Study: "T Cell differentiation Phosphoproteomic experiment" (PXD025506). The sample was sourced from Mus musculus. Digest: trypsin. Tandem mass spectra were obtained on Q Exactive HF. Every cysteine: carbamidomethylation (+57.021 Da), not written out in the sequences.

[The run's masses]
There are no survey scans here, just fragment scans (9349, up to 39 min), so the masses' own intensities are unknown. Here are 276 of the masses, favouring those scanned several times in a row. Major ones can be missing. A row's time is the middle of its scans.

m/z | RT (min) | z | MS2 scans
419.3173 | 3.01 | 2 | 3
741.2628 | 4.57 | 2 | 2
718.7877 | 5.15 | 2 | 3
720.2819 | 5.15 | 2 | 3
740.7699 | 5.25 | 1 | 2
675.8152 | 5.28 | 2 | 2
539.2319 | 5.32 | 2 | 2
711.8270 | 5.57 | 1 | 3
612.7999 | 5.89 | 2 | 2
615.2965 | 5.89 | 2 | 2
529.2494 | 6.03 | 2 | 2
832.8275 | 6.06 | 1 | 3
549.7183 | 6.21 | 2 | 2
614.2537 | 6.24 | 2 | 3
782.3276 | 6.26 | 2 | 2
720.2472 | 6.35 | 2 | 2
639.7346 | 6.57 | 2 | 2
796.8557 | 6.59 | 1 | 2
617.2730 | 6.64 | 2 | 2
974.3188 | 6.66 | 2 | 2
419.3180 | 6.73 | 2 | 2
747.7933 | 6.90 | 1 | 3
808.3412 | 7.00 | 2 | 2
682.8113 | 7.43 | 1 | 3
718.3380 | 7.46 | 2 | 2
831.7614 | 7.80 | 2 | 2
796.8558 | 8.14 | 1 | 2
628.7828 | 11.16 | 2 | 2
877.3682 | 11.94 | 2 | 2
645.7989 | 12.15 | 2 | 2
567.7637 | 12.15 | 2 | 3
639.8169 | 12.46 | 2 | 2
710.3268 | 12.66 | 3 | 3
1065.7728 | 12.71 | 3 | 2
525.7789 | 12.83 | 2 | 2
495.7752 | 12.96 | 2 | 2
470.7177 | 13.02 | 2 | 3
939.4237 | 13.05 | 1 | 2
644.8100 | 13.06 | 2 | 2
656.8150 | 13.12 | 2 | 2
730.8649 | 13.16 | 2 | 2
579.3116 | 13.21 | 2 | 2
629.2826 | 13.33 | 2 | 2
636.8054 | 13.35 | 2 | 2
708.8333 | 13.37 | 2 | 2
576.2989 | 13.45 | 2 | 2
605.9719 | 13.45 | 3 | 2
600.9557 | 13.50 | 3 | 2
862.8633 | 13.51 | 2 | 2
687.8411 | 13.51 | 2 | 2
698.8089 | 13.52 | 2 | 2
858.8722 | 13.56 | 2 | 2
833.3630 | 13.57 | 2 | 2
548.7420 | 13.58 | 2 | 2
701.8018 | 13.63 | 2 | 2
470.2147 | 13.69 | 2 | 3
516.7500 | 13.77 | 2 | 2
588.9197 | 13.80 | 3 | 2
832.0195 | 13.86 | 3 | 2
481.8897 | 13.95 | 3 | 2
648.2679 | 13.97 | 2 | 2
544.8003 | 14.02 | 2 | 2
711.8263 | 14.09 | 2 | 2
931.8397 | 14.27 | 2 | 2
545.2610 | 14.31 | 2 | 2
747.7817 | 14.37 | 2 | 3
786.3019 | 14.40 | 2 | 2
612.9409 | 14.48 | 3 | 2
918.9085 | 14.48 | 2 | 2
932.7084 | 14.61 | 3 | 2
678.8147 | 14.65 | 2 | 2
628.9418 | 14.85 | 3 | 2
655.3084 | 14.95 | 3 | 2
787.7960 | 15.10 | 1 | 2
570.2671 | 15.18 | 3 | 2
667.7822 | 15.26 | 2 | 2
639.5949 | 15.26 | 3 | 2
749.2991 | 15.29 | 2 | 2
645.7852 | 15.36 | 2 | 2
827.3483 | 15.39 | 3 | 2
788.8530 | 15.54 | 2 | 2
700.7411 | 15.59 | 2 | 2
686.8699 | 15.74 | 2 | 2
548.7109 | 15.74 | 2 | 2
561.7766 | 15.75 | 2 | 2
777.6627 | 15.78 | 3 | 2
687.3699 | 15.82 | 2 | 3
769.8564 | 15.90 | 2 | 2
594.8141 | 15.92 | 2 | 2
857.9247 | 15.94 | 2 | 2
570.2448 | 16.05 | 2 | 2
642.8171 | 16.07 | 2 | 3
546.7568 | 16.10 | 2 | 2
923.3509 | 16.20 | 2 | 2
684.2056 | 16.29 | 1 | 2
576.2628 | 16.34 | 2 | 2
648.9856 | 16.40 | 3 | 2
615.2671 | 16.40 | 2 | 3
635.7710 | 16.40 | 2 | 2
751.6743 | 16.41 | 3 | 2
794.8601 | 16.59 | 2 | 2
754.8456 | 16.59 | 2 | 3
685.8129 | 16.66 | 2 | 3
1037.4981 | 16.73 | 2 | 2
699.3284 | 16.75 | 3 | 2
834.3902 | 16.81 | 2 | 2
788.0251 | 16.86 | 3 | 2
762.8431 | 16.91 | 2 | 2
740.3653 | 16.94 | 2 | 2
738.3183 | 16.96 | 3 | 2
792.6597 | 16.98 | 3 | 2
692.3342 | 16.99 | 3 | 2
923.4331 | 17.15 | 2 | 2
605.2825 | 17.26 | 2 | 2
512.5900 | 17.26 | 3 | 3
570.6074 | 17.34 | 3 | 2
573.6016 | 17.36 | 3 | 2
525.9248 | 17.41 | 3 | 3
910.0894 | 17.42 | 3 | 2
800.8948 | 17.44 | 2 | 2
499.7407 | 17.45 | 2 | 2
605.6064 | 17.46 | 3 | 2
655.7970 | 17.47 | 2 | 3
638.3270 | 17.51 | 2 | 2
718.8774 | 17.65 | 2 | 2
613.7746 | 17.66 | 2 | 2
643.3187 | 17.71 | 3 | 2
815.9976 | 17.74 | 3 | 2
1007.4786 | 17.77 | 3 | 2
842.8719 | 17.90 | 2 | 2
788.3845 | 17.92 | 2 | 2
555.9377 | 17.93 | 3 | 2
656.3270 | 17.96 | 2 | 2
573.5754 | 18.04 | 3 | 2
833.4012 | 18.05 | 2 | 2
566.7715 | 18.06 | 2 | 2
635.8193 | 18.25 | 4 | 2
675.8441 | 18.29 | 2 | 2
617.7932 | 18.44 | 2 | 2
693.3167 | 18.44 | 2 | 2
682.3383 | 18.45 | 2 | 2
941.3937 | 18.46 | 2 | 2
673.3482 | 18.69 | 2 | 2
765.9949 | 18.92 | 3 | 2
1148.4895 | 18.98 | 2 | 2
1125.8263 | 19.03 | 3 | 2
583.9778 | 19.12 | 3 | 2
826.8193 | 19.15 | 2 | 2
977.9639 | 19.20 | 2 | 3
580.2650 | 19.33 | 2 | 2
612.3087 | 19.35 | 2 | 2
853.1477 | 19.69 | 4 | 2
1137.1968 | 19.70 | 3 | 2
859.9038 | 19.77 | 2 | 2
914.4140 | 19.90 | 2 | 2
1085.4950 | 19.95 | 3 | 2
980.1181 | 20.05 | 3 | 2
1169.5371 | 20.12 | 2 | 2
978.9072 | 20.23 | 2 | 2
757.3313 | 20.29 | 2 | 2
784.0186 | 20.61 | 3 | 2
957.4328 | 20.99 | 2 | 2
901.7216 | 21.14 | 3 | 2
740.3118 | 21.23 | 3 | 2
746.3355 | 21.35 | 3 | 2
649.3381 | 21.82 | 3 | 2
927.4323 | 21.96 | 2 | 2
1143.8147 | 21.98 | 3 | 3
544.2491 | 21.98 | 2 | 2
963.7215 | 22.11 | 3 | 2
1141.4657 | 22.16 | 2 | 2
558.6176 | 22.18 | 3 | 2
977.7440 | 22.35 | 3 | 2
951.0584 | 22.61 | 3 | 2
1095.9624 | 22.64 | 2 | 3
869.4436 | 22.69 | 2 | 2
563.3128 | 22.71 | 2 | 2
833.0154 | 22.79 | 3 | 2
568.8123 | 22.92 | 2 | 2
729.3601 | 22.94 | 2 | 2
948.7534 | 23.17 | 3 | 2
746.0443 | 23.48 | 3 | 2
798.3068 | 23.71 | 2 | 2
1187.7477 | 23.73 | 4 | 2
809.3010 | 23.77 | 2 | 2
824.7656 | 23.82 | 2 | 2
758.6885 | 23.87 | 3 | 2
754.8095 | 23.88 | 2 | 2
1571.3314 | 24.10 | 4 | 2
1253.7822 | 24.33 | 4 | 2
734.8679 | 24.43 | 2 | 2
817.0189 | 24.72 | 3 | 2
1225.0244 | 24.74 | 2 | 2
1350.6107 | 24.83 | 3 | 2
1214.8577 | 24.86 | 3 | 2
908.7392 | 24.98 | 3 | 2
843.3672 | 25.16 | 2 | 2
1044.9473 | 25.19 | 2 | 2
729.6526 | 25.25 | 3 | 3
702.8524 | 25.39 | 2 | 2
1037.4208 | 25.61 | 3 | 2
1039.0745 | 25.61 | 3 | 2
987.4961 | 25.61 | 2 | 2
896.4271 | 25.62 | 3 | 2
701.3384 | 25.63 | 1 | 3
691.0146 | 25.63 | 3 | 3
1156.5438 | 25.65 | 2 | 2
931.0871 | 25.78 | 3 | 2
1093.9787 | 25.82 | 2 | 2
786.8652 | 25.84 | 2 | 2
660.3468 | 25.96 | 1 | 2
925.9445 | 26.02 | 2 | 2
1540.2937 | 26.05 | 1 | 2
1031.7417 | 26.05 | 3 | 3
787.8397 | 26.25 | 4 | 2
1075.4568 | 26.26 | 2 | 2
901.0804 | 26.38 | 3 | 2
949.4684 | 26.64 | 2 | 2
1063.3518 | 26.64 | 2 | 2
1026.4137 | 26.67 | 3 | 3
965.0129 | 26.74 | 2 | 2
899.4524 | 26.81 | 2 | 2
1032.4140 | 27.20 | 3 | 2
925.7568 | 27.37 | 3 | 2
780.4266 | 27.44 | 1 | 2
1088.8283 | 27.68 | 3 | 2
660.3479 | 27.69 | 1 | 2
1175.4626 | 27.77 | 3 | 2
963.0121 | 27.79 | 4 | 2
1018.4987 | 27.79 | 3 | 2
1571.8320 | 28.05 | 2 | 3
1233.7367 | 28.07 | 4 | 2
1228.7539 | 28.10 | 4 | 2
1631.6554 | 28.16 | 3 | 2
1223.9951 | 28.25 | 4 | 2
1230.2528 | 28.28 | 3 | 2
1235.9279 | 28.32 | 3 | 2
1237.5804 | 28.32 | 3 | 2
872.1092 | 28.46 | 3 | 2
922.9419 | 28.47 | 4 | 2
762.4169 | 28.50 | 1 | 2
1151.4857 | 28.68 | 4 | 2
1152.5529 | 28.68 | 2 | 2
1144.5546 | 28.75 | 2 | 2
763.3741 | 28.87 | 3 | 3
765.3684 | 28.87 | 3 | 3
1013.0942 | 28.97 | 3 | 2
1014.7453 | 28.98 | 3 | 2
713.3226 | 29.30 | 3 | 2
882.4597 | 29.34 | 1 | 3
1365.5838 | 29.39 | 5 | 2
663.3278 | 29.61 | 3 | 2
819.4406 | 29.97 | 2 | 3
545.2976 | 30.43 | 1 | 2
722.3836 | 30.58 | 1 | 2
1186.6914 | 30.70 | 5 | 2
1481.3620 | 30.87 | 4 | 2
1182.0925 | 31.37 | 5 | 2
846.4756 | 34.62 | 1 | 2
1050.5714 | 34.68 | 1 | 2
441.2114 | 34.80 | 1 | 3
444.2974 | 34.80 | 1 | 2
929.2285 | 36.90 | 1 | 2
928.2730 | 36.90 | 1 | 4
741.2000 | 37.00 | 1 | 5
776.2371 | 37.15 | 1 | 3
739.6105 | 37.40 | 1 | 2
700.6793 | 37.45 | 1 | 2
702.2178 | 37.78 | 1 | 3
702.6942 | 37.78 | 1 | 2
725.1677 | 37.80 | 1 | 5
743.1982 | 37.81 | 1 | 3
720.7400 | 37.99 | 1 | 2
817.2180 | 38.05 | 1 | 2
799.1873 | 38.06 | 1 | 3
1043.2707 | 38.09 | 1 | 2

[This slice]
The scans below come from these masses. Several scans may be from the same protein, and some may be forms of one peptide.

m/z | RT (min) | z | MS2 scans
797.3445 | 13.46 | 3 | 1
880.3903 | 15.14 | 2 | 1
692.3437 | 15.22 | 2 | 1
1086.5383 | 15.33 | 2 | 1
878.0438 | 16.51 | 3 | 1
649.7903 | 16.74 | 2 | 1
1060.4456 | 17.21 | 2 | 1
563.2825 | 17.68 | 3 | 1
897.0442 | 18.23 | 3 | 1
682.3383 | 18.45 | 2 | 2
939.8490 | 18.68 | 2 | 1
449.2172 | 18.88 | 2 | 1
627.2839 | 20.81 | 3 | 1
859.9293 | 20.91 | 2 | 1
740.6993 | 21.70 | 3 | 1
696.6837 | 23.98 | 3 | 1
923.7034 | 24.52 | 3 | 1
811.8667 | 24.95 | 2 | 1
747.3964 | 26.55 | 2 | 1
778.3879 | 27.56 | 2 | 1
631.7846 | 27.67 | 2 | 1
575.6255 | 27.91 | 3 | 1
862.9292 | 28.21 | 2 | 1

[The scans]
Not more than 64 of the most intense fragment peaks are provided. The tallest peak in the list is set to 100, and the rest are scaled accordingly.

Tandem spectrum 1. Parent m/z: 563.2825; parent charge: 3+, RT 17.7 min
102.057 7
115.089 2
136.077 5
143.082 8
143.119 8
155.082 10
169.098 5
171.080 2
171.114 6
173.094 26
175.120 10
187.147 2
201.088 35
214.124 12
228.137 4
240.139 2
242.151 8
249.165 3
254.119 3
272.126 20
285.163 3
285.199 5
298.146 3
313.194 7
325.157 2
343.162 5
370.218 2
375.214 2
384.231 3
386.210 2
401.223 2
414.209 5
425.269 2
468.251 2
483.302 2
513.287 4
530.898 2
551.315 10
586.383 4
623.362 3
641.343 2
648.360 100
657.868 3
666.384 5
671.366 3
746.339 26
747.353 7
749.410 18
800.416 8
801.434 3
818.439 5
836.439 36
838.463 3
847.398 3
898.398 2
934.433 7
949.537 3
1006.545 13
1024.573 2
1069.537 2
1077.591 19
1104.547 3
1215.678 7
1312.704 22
Annotation:
175.120	y1
425.269	y3
746.339	y6
847.398	y7
934.433	y8
201.088	b2
272.126	b3
343.162	b4
414.209	b5
551.315	y5-H3PO4
648.360	y6-H3PO4
749.410	y7-H3PO4
375.214	y7-H3PO4++
836.439	y8-H3PO4
949.537	y9-H3PO4
1006.545	y10-H3PO4
1077.591	y11-H3PO4
254.119	b3-H2O
325.157	b4-H2O
173.094	a2
115.089	AA-CO internal
143.082	AA internal
143.119	AV-CO internal
155.082	PG internal
171.114	AV internal
228.137	VAG internal
242.151	AAV internal
102.057	E immonium
Peptide call: AEAAAVAGLSTPGS[Phospho]LHR
Reliability: very high, 99%
From: Arf-GAP with GTPase, ANK repeat and PH domain-containing protein 2 (Agap2, Q3UHD9)

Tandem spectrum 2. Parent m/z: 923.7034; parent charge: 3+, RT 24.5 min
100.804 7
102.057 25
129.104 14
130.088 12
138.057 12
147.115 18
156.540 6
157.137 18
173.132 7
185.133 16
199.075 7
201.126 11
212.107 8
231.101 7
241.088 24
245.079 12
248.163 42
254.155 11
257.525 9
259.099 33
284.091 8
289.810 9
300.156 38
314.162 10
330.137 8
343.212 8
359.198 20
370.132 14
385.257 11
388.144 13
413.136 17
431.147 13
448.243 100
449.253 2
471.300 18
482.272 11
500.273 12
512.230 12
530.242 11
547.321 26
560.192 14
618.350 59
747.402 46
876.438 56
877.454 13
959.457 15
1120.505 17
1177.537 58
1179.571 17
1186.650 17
Annotation:
147.115	y1
248.163	y2
448.243	y4
547.321	y5
618.350	y6
747.402	y7
876.438	y8
1120.505	y10
1177.537	y11
185.133	b2
300.156	b3
500.273	b5
129.104	y1-H2O
130.088	y1-NH3
359.198	y3-H2O
482.272	b5-H2O
157.137	a2
201.126	IS internal
231.101	ET internal
245.079	DE internal
431.147	EEGD internal
102.057	E immonium
Peptide call: ALDISLS[Phospho]S[Phospho]EEEEEGDEEEAVAETK
Reliability: moderate, 75%
Other possibilities: ALDIS[Phospho]LS[Phospho]SEEEEEGDEEEAVAETK - very low, 10%; ALDIS[Phospho]LSS[Phospho]EEEEEGDEEEAVAETK - very low, 5%
Localization is not certain.
From: pre-rRNA 2'-O-ribose RNA methyltransferase FTSJ3 (Ftsj3, Q9DBE9)

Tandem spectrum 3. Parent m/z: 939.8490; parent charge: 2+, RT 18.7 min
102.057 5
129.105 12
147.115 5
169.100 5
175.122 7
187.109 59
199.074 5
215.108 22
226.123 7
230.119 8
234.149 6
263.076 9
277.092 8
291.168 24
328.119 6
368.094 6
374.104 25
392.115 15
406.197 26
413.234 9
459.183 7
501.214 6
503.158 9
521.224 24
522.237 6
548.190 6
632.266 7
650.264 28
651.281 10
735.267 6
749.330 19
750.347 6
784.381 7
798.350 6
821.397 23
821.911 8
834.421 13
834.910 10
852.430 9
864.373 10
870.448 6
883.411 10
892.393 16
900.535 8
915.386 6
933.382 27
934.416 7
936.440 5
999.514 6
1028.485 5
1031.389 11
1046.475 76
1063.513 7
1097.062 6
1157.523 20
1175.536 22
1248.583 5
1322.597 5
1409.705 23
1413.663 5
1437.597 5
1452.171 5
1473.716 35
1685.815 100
Annotation:
147.115	y1
234.149	y2
291.168	y3
406.197	y4
521.224	y5
650.264	y6
749.330	y7
864.373	y8
215.108	b2
459.183	b4
735.267	b6
129.105	y1-H2O
632.266	y6-H2O
933.382	y9-H3PO4
1046.475	y10-H3PO4
1175.536	y11-H3PO4
1437.597	y13-H3PO4
187.109	a2
374.104	EDM[Oxidation]-H2O internal
392.115	EDM[Oxidation] internal
102.057	E immonium
Peptide call: DVEDM[Oxidation]ELS[Phospho]DVEDDGSK
Reliability: very high, 99%
From: Regulation of nuclear pre-mRNA domain-containing protein 2 (Rprd2, Q6NXI6)

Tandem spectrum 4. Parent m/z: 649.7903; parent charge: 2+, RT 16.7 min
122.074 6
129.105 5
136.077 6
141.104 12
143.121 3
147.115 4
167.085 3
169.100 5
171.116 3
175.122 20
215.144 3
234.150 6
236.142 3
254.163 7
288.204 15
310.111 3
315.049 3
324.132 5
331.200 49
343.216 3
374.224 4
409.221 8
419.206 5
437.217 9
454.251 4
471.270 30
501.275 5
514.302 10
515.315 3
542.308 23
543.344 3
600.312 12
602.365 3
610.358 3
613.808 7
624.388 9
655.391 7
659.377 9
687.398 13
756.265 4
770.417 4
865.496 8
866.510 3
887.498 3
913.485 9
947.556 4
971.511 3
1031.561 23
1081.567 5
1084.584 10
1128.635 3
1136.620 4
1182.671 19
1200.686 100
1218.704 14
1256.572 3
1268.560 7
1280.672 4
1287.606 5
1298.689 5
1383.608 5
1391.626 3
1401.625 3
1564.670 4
Annotation: -
Peptide call: unidentified

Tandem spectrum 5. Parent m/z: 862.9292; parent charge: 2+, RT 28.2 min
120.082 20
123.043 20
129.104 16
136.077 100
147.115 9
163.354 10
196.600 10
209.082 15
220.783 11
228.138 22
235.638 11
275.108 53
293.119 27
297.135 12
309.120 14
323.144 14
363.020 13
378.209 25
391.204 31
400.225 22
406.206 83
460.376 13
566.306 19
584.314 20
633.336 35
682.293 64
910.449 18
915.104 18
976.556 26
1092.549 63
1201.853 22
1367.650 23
Annotation:
147.115	y1
682.293	y6
1092.549	y10
293.119	b2
406.206	b3
633.336	b5
129.104	y1-H2O
400.225	y4-H3PO4
584.314	y6-H3PO4
275.108	b2-H2O
378.209	a3
228.138	IN internal
391.204	YIN internal
136.077	Y immonium
Peptide call: [Acetyl]-SYINLPTVLPSS[Phospho]PSK
Reliability: low, 60%
Other possibilities: [Acetyl]-SYINLPTVLPSSPS[Phospho]K - very low, 25%
Localization is not certain.
From: Thymidine kinase, cytosolic (Tk1, P04184)

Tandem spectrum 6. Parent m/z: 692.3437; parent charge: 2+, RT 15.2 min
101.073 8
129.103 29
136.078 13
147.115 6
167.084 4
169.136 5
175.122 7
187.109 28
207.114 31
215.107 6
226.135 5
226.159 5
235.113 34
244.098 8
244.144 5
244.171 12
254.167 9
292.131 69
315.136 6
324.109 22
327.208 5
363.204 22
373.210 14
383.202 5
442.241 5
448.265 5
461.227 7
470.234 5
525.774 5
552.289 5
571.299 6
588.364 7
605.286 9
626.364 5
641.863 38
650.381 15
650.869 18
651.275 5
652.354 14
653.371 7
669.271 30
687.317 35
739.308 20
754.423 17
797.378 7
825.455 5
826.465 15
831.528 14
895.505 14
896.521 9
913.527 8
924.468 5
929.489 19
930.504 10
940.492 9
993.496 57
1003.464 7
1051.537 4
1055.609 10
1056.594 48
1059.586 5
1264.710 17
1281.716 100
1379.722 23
Annotation:
147.115	y1
244.171	y2
669.271	y5
797.378	y6
993.496	y8
235.113	b2
292.131	b3
129.103	y1-H2O
226.159	y2-H2O
327.208	y3-H3PO4
571.299	y5-H3PO4
651.275	y5-H2O
895.505	y8-H3PO4
448.265	y8-H3PO4++
470.234	b5-H2O
207.114	a2
136.078	Y immonium
Peptide call: AYGVPVKPM[Oxidation]T[Phospho]PK
Reliability: very high, 99%
From: Cyclin-dependent kinase 10 (Cdk10, Q3UMM4)

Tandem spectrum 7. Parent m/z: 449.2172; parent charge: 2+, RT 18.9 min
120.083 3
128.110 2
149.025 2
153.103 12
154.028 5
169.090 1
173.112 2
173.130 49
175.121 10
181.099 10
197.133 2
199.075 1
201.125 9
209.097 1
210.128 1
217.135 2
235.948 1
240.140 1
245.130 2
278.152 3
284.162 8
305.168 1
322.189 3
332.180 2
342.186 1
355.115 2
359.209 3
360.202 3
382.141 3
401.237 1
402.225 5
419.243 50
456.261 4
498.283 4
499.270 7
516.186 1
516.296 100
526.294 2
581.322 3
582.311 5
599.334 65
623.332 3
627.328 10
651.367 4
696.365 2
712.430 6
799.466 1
Annotation:
175.121	y1
322.189	y2
419.243	y3
516.296	y4
201.125	b2
382.141	b3
498.283	y4-H2O
499.270	y4-NH3
599.334	y5-H3PO4
284.162	b3-H3PO4
173.130	a2
217.135	PF-CO internal
245.130	PF internal
342.186	PPF internal
120.083	F immonium
Peptide call: SLT[Phospho]PPFR
Reliability: very high, 99%
From: Protein ELYS (Ahctf1, Q8CJF7)

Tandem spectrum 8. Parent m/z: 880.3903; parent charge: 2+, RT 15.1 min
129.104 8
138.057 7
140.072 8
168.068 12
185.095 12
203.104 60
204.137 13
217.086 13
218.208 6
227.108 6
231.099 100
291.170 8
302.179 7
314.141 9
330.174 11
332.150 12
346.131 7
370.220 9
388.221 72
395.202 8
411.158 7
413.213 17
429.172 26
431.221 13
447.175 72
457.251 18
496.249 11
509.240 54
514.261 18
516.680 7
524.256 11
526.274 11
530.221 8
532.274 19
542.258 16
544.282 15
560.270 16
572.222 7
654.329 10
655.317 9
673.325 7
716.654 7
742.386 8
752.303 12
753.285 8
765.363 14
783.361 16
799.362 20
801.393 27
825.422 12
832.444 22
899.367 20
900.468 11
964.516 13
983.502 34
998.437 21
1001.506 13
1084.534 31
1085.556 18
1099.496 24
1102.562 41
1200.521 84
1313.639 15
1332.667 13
Annotation:
204.137	y2
291.170	y3
388.221	y4
899.367	y8
998.437	y9
1099.496	y10
1200.521	y11
765.363	y14++
231.099	b2
332.150	b3
447.175	b4
560.270	b5
129.104	y1-H2O
457.251	y5-H3PO4
544.282	y6-H3PO4
752.303	y7-H2O
753.285	y7-NH3
801.393	y8-H3PO4
900.468	y9-H3PO4
1001.506	y10-H3PO4
1102.562	y11-H3PO4
314.141	b3-H2O
429.172	b4-H2O
542.258	b5-H2O
203.104	a2
185.095	PS internal
217.086	TD internal
346.131	ETD internal
431.221	TDIT internal
Peptide call: TETDITTVEQSS[Phospho]PSGK
Reliability: high, 95%
From: Biorientation of chromosomes in cell division protein 1-like 1 (Bod1l, E9Q6J5)

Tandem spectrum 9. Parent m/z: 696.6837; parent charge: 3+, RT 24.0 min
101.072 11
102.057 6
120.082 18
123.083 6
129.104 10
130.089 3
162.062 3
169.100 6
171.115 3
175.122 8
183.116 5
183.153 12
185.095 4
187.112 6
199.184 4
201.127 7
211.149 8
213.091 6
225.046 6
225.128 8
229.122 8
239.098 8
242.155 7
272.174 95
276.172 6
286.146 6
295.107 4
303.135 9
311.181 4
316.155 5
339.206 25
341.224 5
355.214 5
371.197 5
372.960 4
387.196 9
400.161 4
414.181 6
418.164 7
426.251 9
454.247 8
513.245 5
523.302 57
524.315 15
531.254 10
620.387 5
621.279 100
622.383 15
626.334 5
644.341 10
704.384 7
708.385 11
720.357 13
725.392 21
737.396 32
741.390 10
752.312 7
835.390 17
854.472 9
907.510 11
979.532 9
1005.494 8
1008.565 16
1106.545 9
Annotation:
175.122	y1
272.174	y2
621.279	y5
720.357	y6
835.390	y7
1005.494	y9
1106.545	y10
229.122	b2
316.155	b3
531.254	b5
644.341	b6
741.390	b7
854.472	b8
355.214	y3-H3PO4
426.251	y4-H3PO4
523.302	y5-H3PO4
622.383	y6-H3PO4
737.396	y7-H3PO4
907.510	y9-H3PO4
1008.565	y10-H3PO4
513.245	b5-H2O
626.334	b6-H2O
201.127	a2
169.100	PA internal
171.115	GL internal
183.153	LP-CO internal
211.149	LP internal
242.155	QL internal
286.146	GLD internal
303.135	SSQ internal
339.206	QLP internal
387.196	TGLD internal
418.164	DSSQ internal
101.072	Q immonium
Peptide call: LDSSQLPLQTGLDVPAT[Phospho]PR
Reliability: high, 90%
From: Protein ELYS (Ahctf1, Q8CJF7)

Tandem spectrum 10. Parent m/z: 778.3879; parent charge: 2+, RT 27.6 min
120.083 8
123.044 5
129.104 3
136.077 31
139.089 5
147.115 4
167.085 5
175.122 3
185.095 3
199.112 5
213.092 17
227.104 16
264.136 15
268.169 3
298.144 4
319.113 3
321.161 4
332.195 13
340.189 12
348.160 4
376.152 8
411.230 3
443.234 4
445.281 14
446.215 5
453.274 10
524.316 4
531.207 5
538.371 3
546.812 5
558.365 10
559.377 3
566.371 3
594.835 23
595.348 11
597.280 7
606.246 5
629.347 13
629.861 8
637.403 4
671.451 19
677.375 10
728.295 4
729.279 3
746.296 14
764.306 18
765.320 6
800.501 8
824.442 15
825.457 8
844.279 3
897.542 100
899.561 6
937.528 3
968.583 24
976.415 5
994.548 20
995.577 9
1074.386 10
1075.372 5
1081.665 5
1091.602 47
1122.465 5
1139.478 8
Annotation:
175.122	y1
677.375	y6
824.442	y7
937.528	y8
994.548	y9
1091.602	y10
594.835	y11++
629.347	y12-H3PO4++
120.083	F immonium
Peptide call: LSS[Phospho]PPGLFGAFNIR
Reliability: high, 90%
Other possibilities: LS[Phospho]SPPGLFGAFNIR - very low, 5%
Localization is not certain.
From: Regulation of nuclear pre-mRNA domain-containing protein 2 (Rprd2, Q6NXI6)

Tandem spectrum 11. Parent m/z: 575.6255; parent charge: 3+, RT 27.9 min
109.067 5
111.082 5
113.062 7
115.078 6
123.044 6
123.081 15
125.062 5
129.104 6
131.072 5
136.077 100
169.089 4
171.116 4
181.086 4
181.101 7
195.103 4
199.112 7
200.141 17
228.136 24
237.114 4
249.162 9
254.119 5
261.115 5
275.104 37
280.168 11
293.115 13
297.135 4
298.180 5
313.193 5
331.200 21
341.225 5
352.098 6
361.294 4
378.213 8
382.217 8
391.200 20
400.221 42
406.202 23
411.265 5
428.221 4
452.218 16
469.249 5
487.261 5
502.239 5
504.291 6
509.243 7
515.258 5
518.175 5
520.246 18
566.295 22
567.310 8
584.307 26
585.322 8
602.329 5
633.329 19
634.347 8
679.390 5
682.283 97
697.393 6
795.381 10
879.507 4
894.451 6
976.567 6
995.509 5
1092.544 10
Annotation:
331.200	y3
682.283	y6
795.381	y7
894.451	y8
1092.544	y10
293.115	b2
406.202	b3
520.246	b4
633.329	b5
129.104	y1-H2O
313.193	y3-H2O
400.221	y4-H3PO4
487.261	y5-H3PO4
584.307	y6-H3PO4
697.393	y7-H3PO4
275.104	b2-H2O
502.239	b4-H2O
200.141	IN-CO internal
228.136	IN internal
280.168	PTV-H2O internal
298.180	PTV internal
391.200	YIN internal
411.265	LPTV internal
136.077	Y immonium
Peptide call: [Acetyl]-SYINLPTVLPSS[Phospho]PSK
Reliability: high, 85%
Other possibilities: [Acetyl]-SYINLPTVLPS[Phospho]SPSK - very low, 5%
Localization is not certain.
From: Thymidine kinase, cytosolic (Tk1, P04184)

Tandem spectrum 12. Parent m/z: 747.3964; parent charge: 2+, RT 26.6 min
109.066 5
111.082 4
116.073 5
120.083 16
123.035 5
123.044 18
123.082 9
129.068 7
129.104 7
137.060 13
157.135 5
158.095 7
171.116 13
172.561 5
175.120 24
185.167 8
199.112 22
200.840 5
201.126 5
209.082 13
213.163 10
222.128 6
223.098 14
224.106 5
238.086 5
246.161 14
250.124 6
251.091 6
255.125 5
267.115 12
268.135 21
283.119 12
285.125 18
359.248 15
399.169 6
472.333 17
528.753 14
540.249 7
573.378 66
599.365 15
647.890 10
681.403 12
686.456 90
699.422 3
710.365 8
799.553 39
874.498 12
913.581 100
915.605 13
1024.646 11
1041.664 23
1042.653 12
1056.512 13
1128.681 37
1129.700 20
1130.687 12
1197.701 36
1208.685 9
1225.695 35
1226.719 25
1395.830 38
Annotation:
175.120	y1
246.161	y2
359.248	y3
472.333	y4
573.378	y5
686.456	y6
799.553	y7
913.581	y8
1041.664	y9
1128.681	y10
199.112	b2
158.095	y1-NH3
1197.701	y11-H3PO4
599.365	y11-H3PO4++
647.890	y12-H3PO4++
268.135	b3-H3PO4
710.365	b7-H3PO4
171.116	a2
Peptide call: TPS[Phospho]SQNLLTLLAR
Reliability: high, 95%
From: Serine/threonine-protein kinase ULK1 (Ulk1, O70405)

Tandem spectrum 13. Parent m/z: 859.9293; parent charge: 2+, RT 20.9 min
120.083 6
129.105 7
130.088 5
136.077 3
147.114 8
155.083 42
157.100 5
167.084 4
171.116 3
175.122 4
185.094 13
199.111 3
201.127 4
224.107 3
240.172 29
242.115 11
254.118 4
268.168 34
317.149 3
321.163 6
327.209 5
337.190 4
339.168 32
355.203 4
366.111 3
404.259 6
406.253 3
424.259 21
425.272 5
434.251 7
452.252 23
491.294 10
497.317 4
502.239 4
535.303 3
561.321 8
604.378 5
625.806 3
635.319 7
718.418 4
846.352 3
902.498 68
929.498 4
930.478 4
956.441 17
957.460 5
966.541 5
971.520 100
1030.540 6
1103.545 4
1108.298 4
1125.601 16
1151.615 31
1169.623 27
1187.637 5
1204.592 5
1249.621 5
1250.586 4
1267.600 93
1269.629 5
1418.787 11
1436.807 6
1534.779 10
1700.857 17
Annotation:
147.114	y1
404.259	y4
604.378	y6
718.418	y7
902.498	y9
1267.600	y12
1534.779	y15
185.094	b2
339.168	b4
452.252	b5
129.105	y1-H2O
130.088	y1-NH3
971.520	y10-H3PO4
1169.623	y12-H3PO4
1250.586	y12-NH3
167.084	b2-H2O
321.163	b4-H2O
157.100	a2
424.259	a5
155.083	PG internal
171.116	GI internal
199.111	PT internal
201.127	LS internal
242.115	SPG internal
268.168	PGI internal
366.111	PTS[Phospho] internal
Peptide call: PSPGIPTS[Phospho]PSNLSSGLK
Reliability: high, 90%
From: Regulation of nuclear pre-mRNA domain-containing protein 2 (Rprd2, Q6NXI6)

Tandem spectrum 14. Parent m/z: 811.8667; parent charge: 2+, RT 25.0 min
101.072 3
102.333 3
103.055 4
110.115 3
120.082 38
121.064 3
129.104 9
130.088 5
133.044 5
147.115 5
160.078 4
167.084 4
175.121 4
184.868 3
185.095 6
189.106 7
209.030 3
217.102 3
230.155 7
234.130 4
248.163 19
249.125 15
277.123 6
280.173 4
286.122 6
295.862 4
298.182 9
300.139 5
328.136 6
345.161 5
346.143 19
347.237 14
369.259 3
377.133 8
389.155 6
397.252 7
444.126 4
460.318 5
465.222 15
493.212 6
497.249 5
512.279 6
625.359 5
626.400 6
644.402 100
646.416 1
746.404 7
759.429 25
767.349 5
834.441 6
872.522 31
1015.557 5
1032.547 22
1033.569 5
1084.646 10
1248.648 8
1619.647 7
Annotation:
147.115	y1
248.163	y2
347.237	y3
460.318	y4
644.402	y6
759.429	y7
872.522	y8
1032.547	y9
277.123	b2
444.126	b3
129.104	y1-H2O
130.088	y1-NH3
230.155	y2-H2O
626.400	y6-H2O
1248.648	y11-H3PO4
346.143	b3-H3PO4
493.212	b4-H3PO4
249.125	a2
167.084	PS-H2O internal
185.095	PS internal
389.155	CLD internal
120.082	F immonium
133.044	C(cam) immonium
Peptide call: FES[Phospho]FCLDPSLVTK
Reliability: very high, 99%
From: Signal recognition particle subunit SRP68 (Srp68, Q8BMA6)

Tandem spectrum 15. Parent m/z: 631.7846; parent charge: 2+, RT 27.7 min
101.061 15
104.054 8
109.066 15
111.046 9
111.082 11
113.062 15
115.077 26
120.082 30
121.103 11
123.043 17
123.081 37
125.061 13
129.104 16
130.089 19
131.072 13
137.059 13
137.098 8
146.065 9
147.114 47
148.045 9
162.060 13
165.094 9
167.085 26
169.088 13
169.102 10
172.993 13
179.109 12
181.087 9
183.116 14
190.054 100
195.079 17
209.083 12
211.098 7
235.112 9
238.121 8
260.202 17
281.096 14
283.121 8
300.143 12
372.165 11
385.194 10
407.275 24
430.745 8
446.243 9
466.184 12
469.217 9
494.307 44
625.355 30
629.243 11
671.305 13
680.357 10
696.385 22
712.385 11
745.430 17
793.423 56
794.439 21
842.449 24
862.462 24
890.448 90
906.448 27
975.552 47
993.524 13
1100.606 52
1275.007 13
Annotation:
147.114	y1
260.202	y2
407.275	y3
494.307	y4
625.355	y5
696.385	y6
793.423	y7
190.054	b1
129.104	y1-H2O
130.089	y1-NH3
862.462	y8-H3PO4
975.552	y9-H3PO4
372.165	b3-H3PO4
469.217	b4-H3PO4
671.305	b6-H3PO4
162.060	a1
104.054	M immonium
120.082	F immonium
Peptide call: [Acetyl]-M[Oxidation]LS[Phospho]PAMSFLK
Reliability: very high, 99%
From: Methylosome subunit pICln (Clns1a, Q923F1)

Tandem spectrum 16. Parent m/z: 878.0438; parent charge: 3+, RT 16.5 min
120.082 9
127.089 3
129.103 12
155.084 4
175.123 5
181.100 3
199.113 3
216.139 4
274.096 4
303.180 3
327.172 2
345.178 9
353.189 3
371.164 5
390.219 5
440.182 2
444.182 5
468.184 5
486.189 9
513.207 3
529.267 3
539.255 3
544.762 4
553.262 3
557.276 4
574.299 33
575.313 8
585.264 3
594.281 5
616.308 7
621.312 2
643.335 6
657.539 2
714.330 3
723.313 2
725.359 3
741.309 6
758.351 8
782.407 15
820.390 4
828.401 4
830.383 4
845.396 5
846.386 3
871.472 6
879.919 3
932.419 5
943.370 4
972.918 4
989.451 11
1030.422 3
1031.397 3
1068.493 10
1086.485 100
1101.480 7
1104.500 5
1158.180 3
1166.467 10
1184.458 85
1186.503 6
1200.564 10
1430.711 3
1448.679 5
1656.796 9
Annotation:
175.123	y1
303.180	y2
390.219	y3
574.299	y5
741.309	y6
943.370	y8
1184.458	y11
216.139	b2
345.178	b3
529.267	b5
616.308	b6
1101.480	b11
1200.564	b12
1448.679	b14
845.396	b17++
557.276	y5-NH3
758.351	y7-H3PO4
932.419	y9-H3PO4
989.451	y10-H3PO4
1086.485	y11-H3PO4
1166.467	y11-H2O
594.281	y12-H3PO4++
199.113	b2-NH3
327.172	b3-H2O
879.919	b18-H2O++
127.089	PG-CO internal
155.084	PG internal
486.189	PGTDD internal
120.082	F immonium
Peptide call: SKEPSSPGTDDVFTPGSSDS[Phospho]PSSQR
Reliability: high, 90%
From: Sodium/hydrogen exchanger 1 (Slc9a1, Q61165)

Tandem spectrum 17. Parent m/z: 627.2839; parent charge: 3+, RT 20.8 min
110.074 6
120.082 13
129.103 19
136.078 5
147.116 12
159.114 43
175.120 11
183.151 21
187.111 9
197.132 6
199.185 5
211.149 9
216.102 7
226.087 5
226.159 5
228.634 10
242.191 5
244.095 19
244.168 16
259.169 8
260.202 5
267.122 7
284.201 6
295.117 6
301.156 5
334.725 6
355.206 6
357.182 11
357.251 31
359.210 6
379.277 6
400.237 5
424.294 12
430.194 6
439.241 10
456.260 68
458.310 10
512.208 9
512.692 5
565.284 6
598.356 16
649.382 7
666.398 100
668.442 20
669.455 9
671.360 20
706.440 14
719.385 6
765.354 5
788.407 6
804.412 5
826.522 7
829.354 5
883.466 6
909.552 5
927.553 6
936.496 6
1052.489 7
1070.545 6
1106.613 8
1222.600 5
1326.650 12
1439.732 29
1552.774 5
Annotation:
175.120	y1
359.210	y3
456.260	y4
228.634	y4++
666.398	y6
295.117	b2
439.241	y4-NH3
649.382	y6-NH3
267.122	a2
110.074	H immonium
120.082	F immonium
Peptide call: M[Oxidation]FS[Phospho]LQHDCVPLPPSR
Reliability: high, 90%
From: Receptor-interacting serine/threonine-protein kinase 1 (Ripk1, Q60855)

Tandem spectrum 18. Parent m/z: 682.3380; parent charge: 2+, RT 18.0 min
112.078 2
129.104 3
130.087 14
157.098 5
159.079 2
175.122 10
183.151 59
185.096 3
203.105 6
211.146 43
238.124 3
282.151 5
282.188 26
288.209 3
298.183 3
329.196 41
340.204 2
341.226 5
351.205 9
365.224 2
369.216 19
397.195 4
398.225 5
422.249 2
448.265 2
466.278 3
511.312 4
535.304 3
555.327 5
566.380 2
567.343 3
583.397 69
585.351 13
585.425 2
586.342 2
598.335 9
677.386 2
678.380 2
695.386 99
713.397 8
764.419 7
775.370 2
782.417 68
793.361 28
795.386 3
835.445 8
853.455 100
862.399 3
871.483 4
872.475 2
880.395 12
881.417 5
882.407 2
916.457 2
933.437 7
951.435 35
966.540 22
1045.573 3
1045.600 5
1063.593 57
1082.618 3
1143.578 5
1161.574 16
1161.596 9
Annotation:
175.122	y1
329.196	y3
793.361	y7
880.395	y8
951.435	y9
1161.574	y11
203.105	b2
511.312	y5-H3PO4
598.335	y6-H3PO4
695.386	y7-H3PO4
775.370	y7-H2O
782.417	y8-H3PO4
862.399	y8-H2O
853.455	y9-H3PO4
933.437	y9-H2O
966.540	y10-H3PO4
1063.593	y11-H3PO4
1143.578	y11-H2O
185.096	b2-H2O
282.151	b3-H2O
159.079	AS internal
183.151	PL-CO internal
211.146	PL internal
369.216	PLAS internal
Peptide call: TTPLASPSLS[Phospho]PGR
Reliability: high, 95%
From: Protein ELYS (Ahctf1, Q8CJF7)

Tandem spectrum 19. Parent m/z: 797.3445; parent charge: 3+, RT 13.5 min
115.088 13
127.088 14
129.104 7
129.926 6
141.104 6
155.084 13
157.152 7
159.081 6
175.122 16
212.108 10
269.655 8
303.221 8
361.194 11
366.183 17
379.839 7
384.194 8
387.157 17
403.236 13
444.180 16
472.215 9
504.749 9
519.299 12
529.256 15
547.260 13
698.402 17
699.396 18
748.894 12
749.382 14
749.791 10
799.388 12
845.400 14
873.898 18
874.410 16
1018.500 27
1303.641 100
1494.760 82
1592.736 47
Annotation: -
Peptide call: no peptide assigned

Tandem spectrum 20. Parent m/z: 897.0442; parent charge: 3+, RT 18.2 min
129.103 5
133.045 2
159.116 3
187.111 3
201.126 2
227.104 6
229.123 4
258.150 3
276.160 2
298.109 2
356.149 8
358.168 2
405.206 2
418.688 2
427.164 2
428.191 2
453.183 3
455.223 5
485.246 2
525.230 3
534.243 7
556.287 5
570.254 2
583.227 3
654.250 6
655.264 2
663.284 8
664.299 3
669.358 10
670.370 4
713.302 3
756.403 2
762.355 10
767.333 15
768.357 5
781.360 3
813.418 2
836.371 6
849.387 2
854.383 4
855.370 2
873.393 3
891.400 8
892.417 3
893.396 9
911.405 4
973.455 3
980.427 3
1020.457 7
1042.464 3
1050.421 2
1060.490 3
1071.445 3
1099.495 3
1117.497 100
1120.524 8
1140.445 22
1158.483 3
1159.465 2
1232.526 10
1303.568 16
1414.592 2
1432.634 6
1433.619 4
Annotation:
276.160	y2
405.206	y3
534.243	y4
663.284	y5
762.355	y6
891.400	y7
1020.457	y8
1117.497	y9
1232.526	y10
1303.568	y11
583.227	b5
654.250	b6
767.333	b7
854.383	b8
911.405	b9
1071.445	b10
129.103	y1-H2O
258.150	y2-H2O
873.393	y7-H2O
1099.495	y9-H2O
1414.592	y12-H2O
485.246	b5-H3PO4
556.287	b6-H3PO4
669.358	b7-H3PO4
756.403	b8-H3PO4
836.371	b8-H2O
418.688	b8-H2O++
813.418	b9-H3PO4
893.396	b9-H2O
973.455	b10-H3PO4
1060.490	b11-H3PO4
1140.445	b11-H2O
1158.483	b22-H3PO4++
201.126	LS internal
227.104	PE internal
356.149	PEE internal
713.302	PEEVEE internal
133.045	C(cam) immonium
Peptide call: KGS[Phospho]TEALSGCSVEADPEEVEEEEK
Reliability: moderate, 75%
Other possibilities: KGST[Phospho]EALSGCSVEADPEEVEEEEK - very low, 25%
Localization is not certain.
From: Biorientation of chromosomes in cell division protein 1-like 1 (Bod1l, E9Q6J5)

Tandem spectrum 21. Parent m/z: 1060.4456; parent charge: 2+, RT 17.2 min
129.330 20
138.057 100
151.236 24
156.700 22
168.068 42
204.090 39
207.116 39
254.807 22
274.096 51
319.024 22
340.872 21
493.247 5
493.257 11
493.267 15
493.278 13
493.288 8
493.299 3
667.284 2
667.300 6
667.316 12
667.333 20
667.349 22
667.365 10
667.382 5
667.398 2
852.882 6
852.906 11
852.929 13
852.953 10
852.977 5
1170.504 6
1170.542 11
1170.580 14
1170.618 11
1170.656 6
Annotation:
493.257	y5
667.333	y7
1170.542	y12
207.116	a2
Peptide call: SFNYS[Phospho]PSSSTSEVSSTSASK
Reliability: very low, 30%
Other possibilities: S[Phospho]FNYSPSSSTSEVSSTSASK - very low, 5%; SFNY[Phospho]SPSSSTSEVSSTSASK - very low, 5%; SFNYSPSS[Phospho]STSEVSSTSASK - very low, 5%
Localization is not certain.
From: Regulation of nuclear pre-mRNA domain-containing protein 2 (Rprd2, Q6NXI6), if the peptide is right

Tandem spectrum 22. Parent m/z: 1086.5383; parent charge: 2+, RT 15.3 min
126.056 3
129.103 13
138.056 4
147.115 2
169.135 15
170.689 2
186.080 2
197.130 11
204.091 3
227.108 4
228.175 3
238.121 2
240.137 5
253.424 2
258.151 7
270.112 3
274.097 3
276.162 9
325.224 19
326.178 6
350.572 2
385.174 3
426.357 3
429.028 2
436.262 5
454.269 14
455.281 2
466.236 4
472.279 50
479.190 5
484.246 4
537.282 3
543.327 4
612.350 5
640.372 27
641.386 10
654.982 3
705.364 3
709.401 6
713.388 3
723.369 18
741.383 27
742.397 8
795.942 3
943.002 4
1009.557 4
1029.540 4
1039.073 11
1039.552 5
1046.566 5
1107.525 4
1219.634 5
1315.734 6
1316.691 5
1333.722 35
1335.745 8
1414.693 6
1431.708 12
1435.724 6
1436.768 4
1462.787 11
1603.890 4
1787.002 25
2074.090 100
Annotation:
147.115	y1
276.162	y2
472.279	y4
543.327	y5
640.372	y6
1107.525	y10
1431.708	y13
943.002	y17++
385.174	b4
484.246	b5
612.350	b6
741.383	b7
129.103	y1-H2O
258.151	y2-H2O
454.269	y4-H2O
709.401	y7-H3PO4
1009.557	y10-H3PO4
1333.722	y13-H3PO4
1414.693	y13-NH3
1462.787	y14-H3PO4
795.942	y15-H3PO4++
1787.002	y17-H3PO4
270.112	b3-H2O
466.236	b5-H2O
723.369	b7-H2O
1219.634	b12-H2O
713.388	a7
169.135	PV-CO internal
197.130	PV internal
228.175	VK internal
325.224	PVK internal
Peptide call: ASEPVKEPVQTAQS[Phospho]PAPVEK
Reliability: high, 90%
From: SR-related and CTD-associated factor 8 (Scaf8, Q6DID3)

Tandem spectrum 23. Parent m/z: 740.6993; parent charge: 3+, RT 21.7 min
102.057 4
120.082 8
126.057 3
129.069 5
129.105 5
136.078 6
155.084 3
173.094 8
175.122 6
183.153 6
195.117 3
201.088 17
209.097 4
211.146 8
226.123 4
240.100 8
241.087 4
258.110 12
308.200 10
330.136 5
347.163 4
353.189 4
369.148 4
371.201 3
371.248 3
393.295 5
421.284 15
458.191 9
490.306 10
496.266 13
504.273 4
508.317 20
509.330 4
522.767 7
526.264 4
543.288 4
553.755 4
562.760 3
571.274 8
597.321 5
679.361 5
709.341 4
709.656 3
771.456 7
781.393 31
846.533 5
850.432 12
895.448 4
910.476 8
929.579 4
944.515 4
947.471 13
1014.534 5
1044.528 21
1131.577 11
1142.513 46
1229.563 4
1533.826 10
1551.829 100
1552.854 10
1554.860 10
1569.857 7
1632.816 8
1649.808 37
Annotation:
175.122	y1
496.266	y4
597.321	y5
781.393	y7
1142.513	y10
1229.563	y11
1649.808	y15
201.088	b2
330.136	b3
458.191	b4
571.274	b5
850.432	y8-H3PO4
947.471	y9-H3PO4
1044.528	y10-H3PO4
522.767	y10-H3PO4++
562.760	y10-H2O++
1131.577	y11-H3PO4
679.361	y13-H3PO4++
1551.829	y15-H3PO4
1632.816	y15-NH3
173.094	a2
211.146	LP internal
240.100	EQ-H2O internal
258.110	EQ internal
308.200	LPP internal
421.284	LPPL internal
508.317	PPLLS internal
102.057	E immonium
Peptide call: AEEQLPPLLSPPS[Phospho]PSTPHSR
Reliability: very high, 98%
From: Myosin phosphatase Rho-interacting protein (Mprip, P97434)

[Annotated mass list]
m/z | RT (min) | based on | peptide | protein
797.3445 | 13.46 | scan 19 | unknown | -
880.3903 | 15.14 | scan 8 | TETDITTVEQSS[Phospho]PSGK | Bod1l
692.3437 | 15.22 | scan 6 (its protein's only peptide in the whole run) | AYGVPVKPM[Oxidation]T[Phospho]PK | Cdk10 (rests on one peptide)
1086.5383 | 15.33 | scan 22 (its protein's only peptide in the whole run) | ASEPVKEPVQTAQS[Phospho]PAPVEK | Scaf8 (rests on one peptide)
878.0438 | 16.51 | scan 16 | SKEPSSPGTDDVFTPGSSDS[Phospho]PSSQR | Slc9a1
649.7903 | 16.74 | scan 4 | unknown | -
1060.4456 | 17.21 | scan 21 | SFNYS[Phospho]PSSSTSEVSSTSASK (only a guess) | Rprd2, if the peptide is right
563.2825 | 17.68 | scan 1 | AEAAAVAGLSTPGS[Phospho]LHR | Agap2
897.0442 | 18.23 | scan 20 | KGS[Phospho]TEALSGCSVEADPEEVEEEEK (site uncertain) | Bod1l
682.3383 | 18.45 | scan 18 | TTPLASPSLS[Phospho]PGR | Ahctf1
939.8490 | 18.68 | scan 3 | DVEDM[Oxidation]ELS[Phospho]DVEDDGSK | Rprd2
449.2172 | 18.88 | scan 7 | SLT[Phospho]PPFR | Ahctf1
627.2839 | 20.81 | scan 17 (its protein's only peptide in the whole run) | M[Oxidation]FS[Phospho]LQHDCVPLPPSR | Ripk1 (rests on one peptide)
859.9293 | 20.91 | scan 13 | PSPGIPTS[Phospho]PSNLSSGLK | Rprd2
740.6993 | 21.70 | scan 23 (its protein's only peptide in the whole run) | AEEQLPPLLSPPS[Phospho]PSTPHSR | Mprip (rests on one peptide)
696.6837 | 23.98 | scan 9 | LDSSQLPLQTGLDVPAT[Phospho]PR | Ahctf1
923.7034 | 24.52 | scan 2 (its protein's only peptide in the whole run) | ALDISLS[Phospho]S[Phospho]EEEEEGDEEEAVAETK (site uncertain) | Ftsj3 (rests on one peptide)
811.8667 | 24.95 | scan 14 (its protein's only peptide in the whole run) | FES[Phospho]FCLDPSLVTK | Srp68 (rests on one peptide)
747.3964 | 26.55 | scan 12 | TPS[Phospho]SQNLLTLLAR | Ulk1
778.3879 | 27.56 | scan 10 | LSS[Phospho]PPGLFGAFNIR (site uncertain) | Rprd2
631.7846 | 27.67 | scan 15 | [Acetyl]-M[Oxidation]LS[Phospho]PAMSFLK | Clns1a
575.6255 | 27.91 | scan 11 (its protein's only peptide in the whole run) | [Acetyl]-SYINLPTVLPSS[Phospho]PSK (site uncertain) | Tk1 (rests on one peptide)
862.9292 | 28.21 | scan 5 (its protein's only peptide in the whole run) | [Acetyl]-SYINLPTVLPSS[Phospho]PSK (site uncertain) | Tk1 (rests on one peptide)

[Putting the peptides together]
- Scans 3, 10 and 13: 3 peptides of Regulation of nuclear pre-mRNA domain-containing protein 2 (Rprd2, Q6NXI6). These scans cover residues 385-400, 497-513 and 925-938 of its 1469 residues. Scan 21 may belong here too.
- Scans 7, 9 and 18: 3 peptides of Protein ELYS (Ahctf1, Q8CJF7). These scans cover residues 1209-1228 and 1938-1956 of its 2243 residues.
- Scans 8 and 20: 2 peptides of Biorientation of chromosomes in cell division protein 1-like 1 (Bod1l, E9Q6J5). These scans cover residues 2679-2702 and 2830-2845 of its 3032 residues.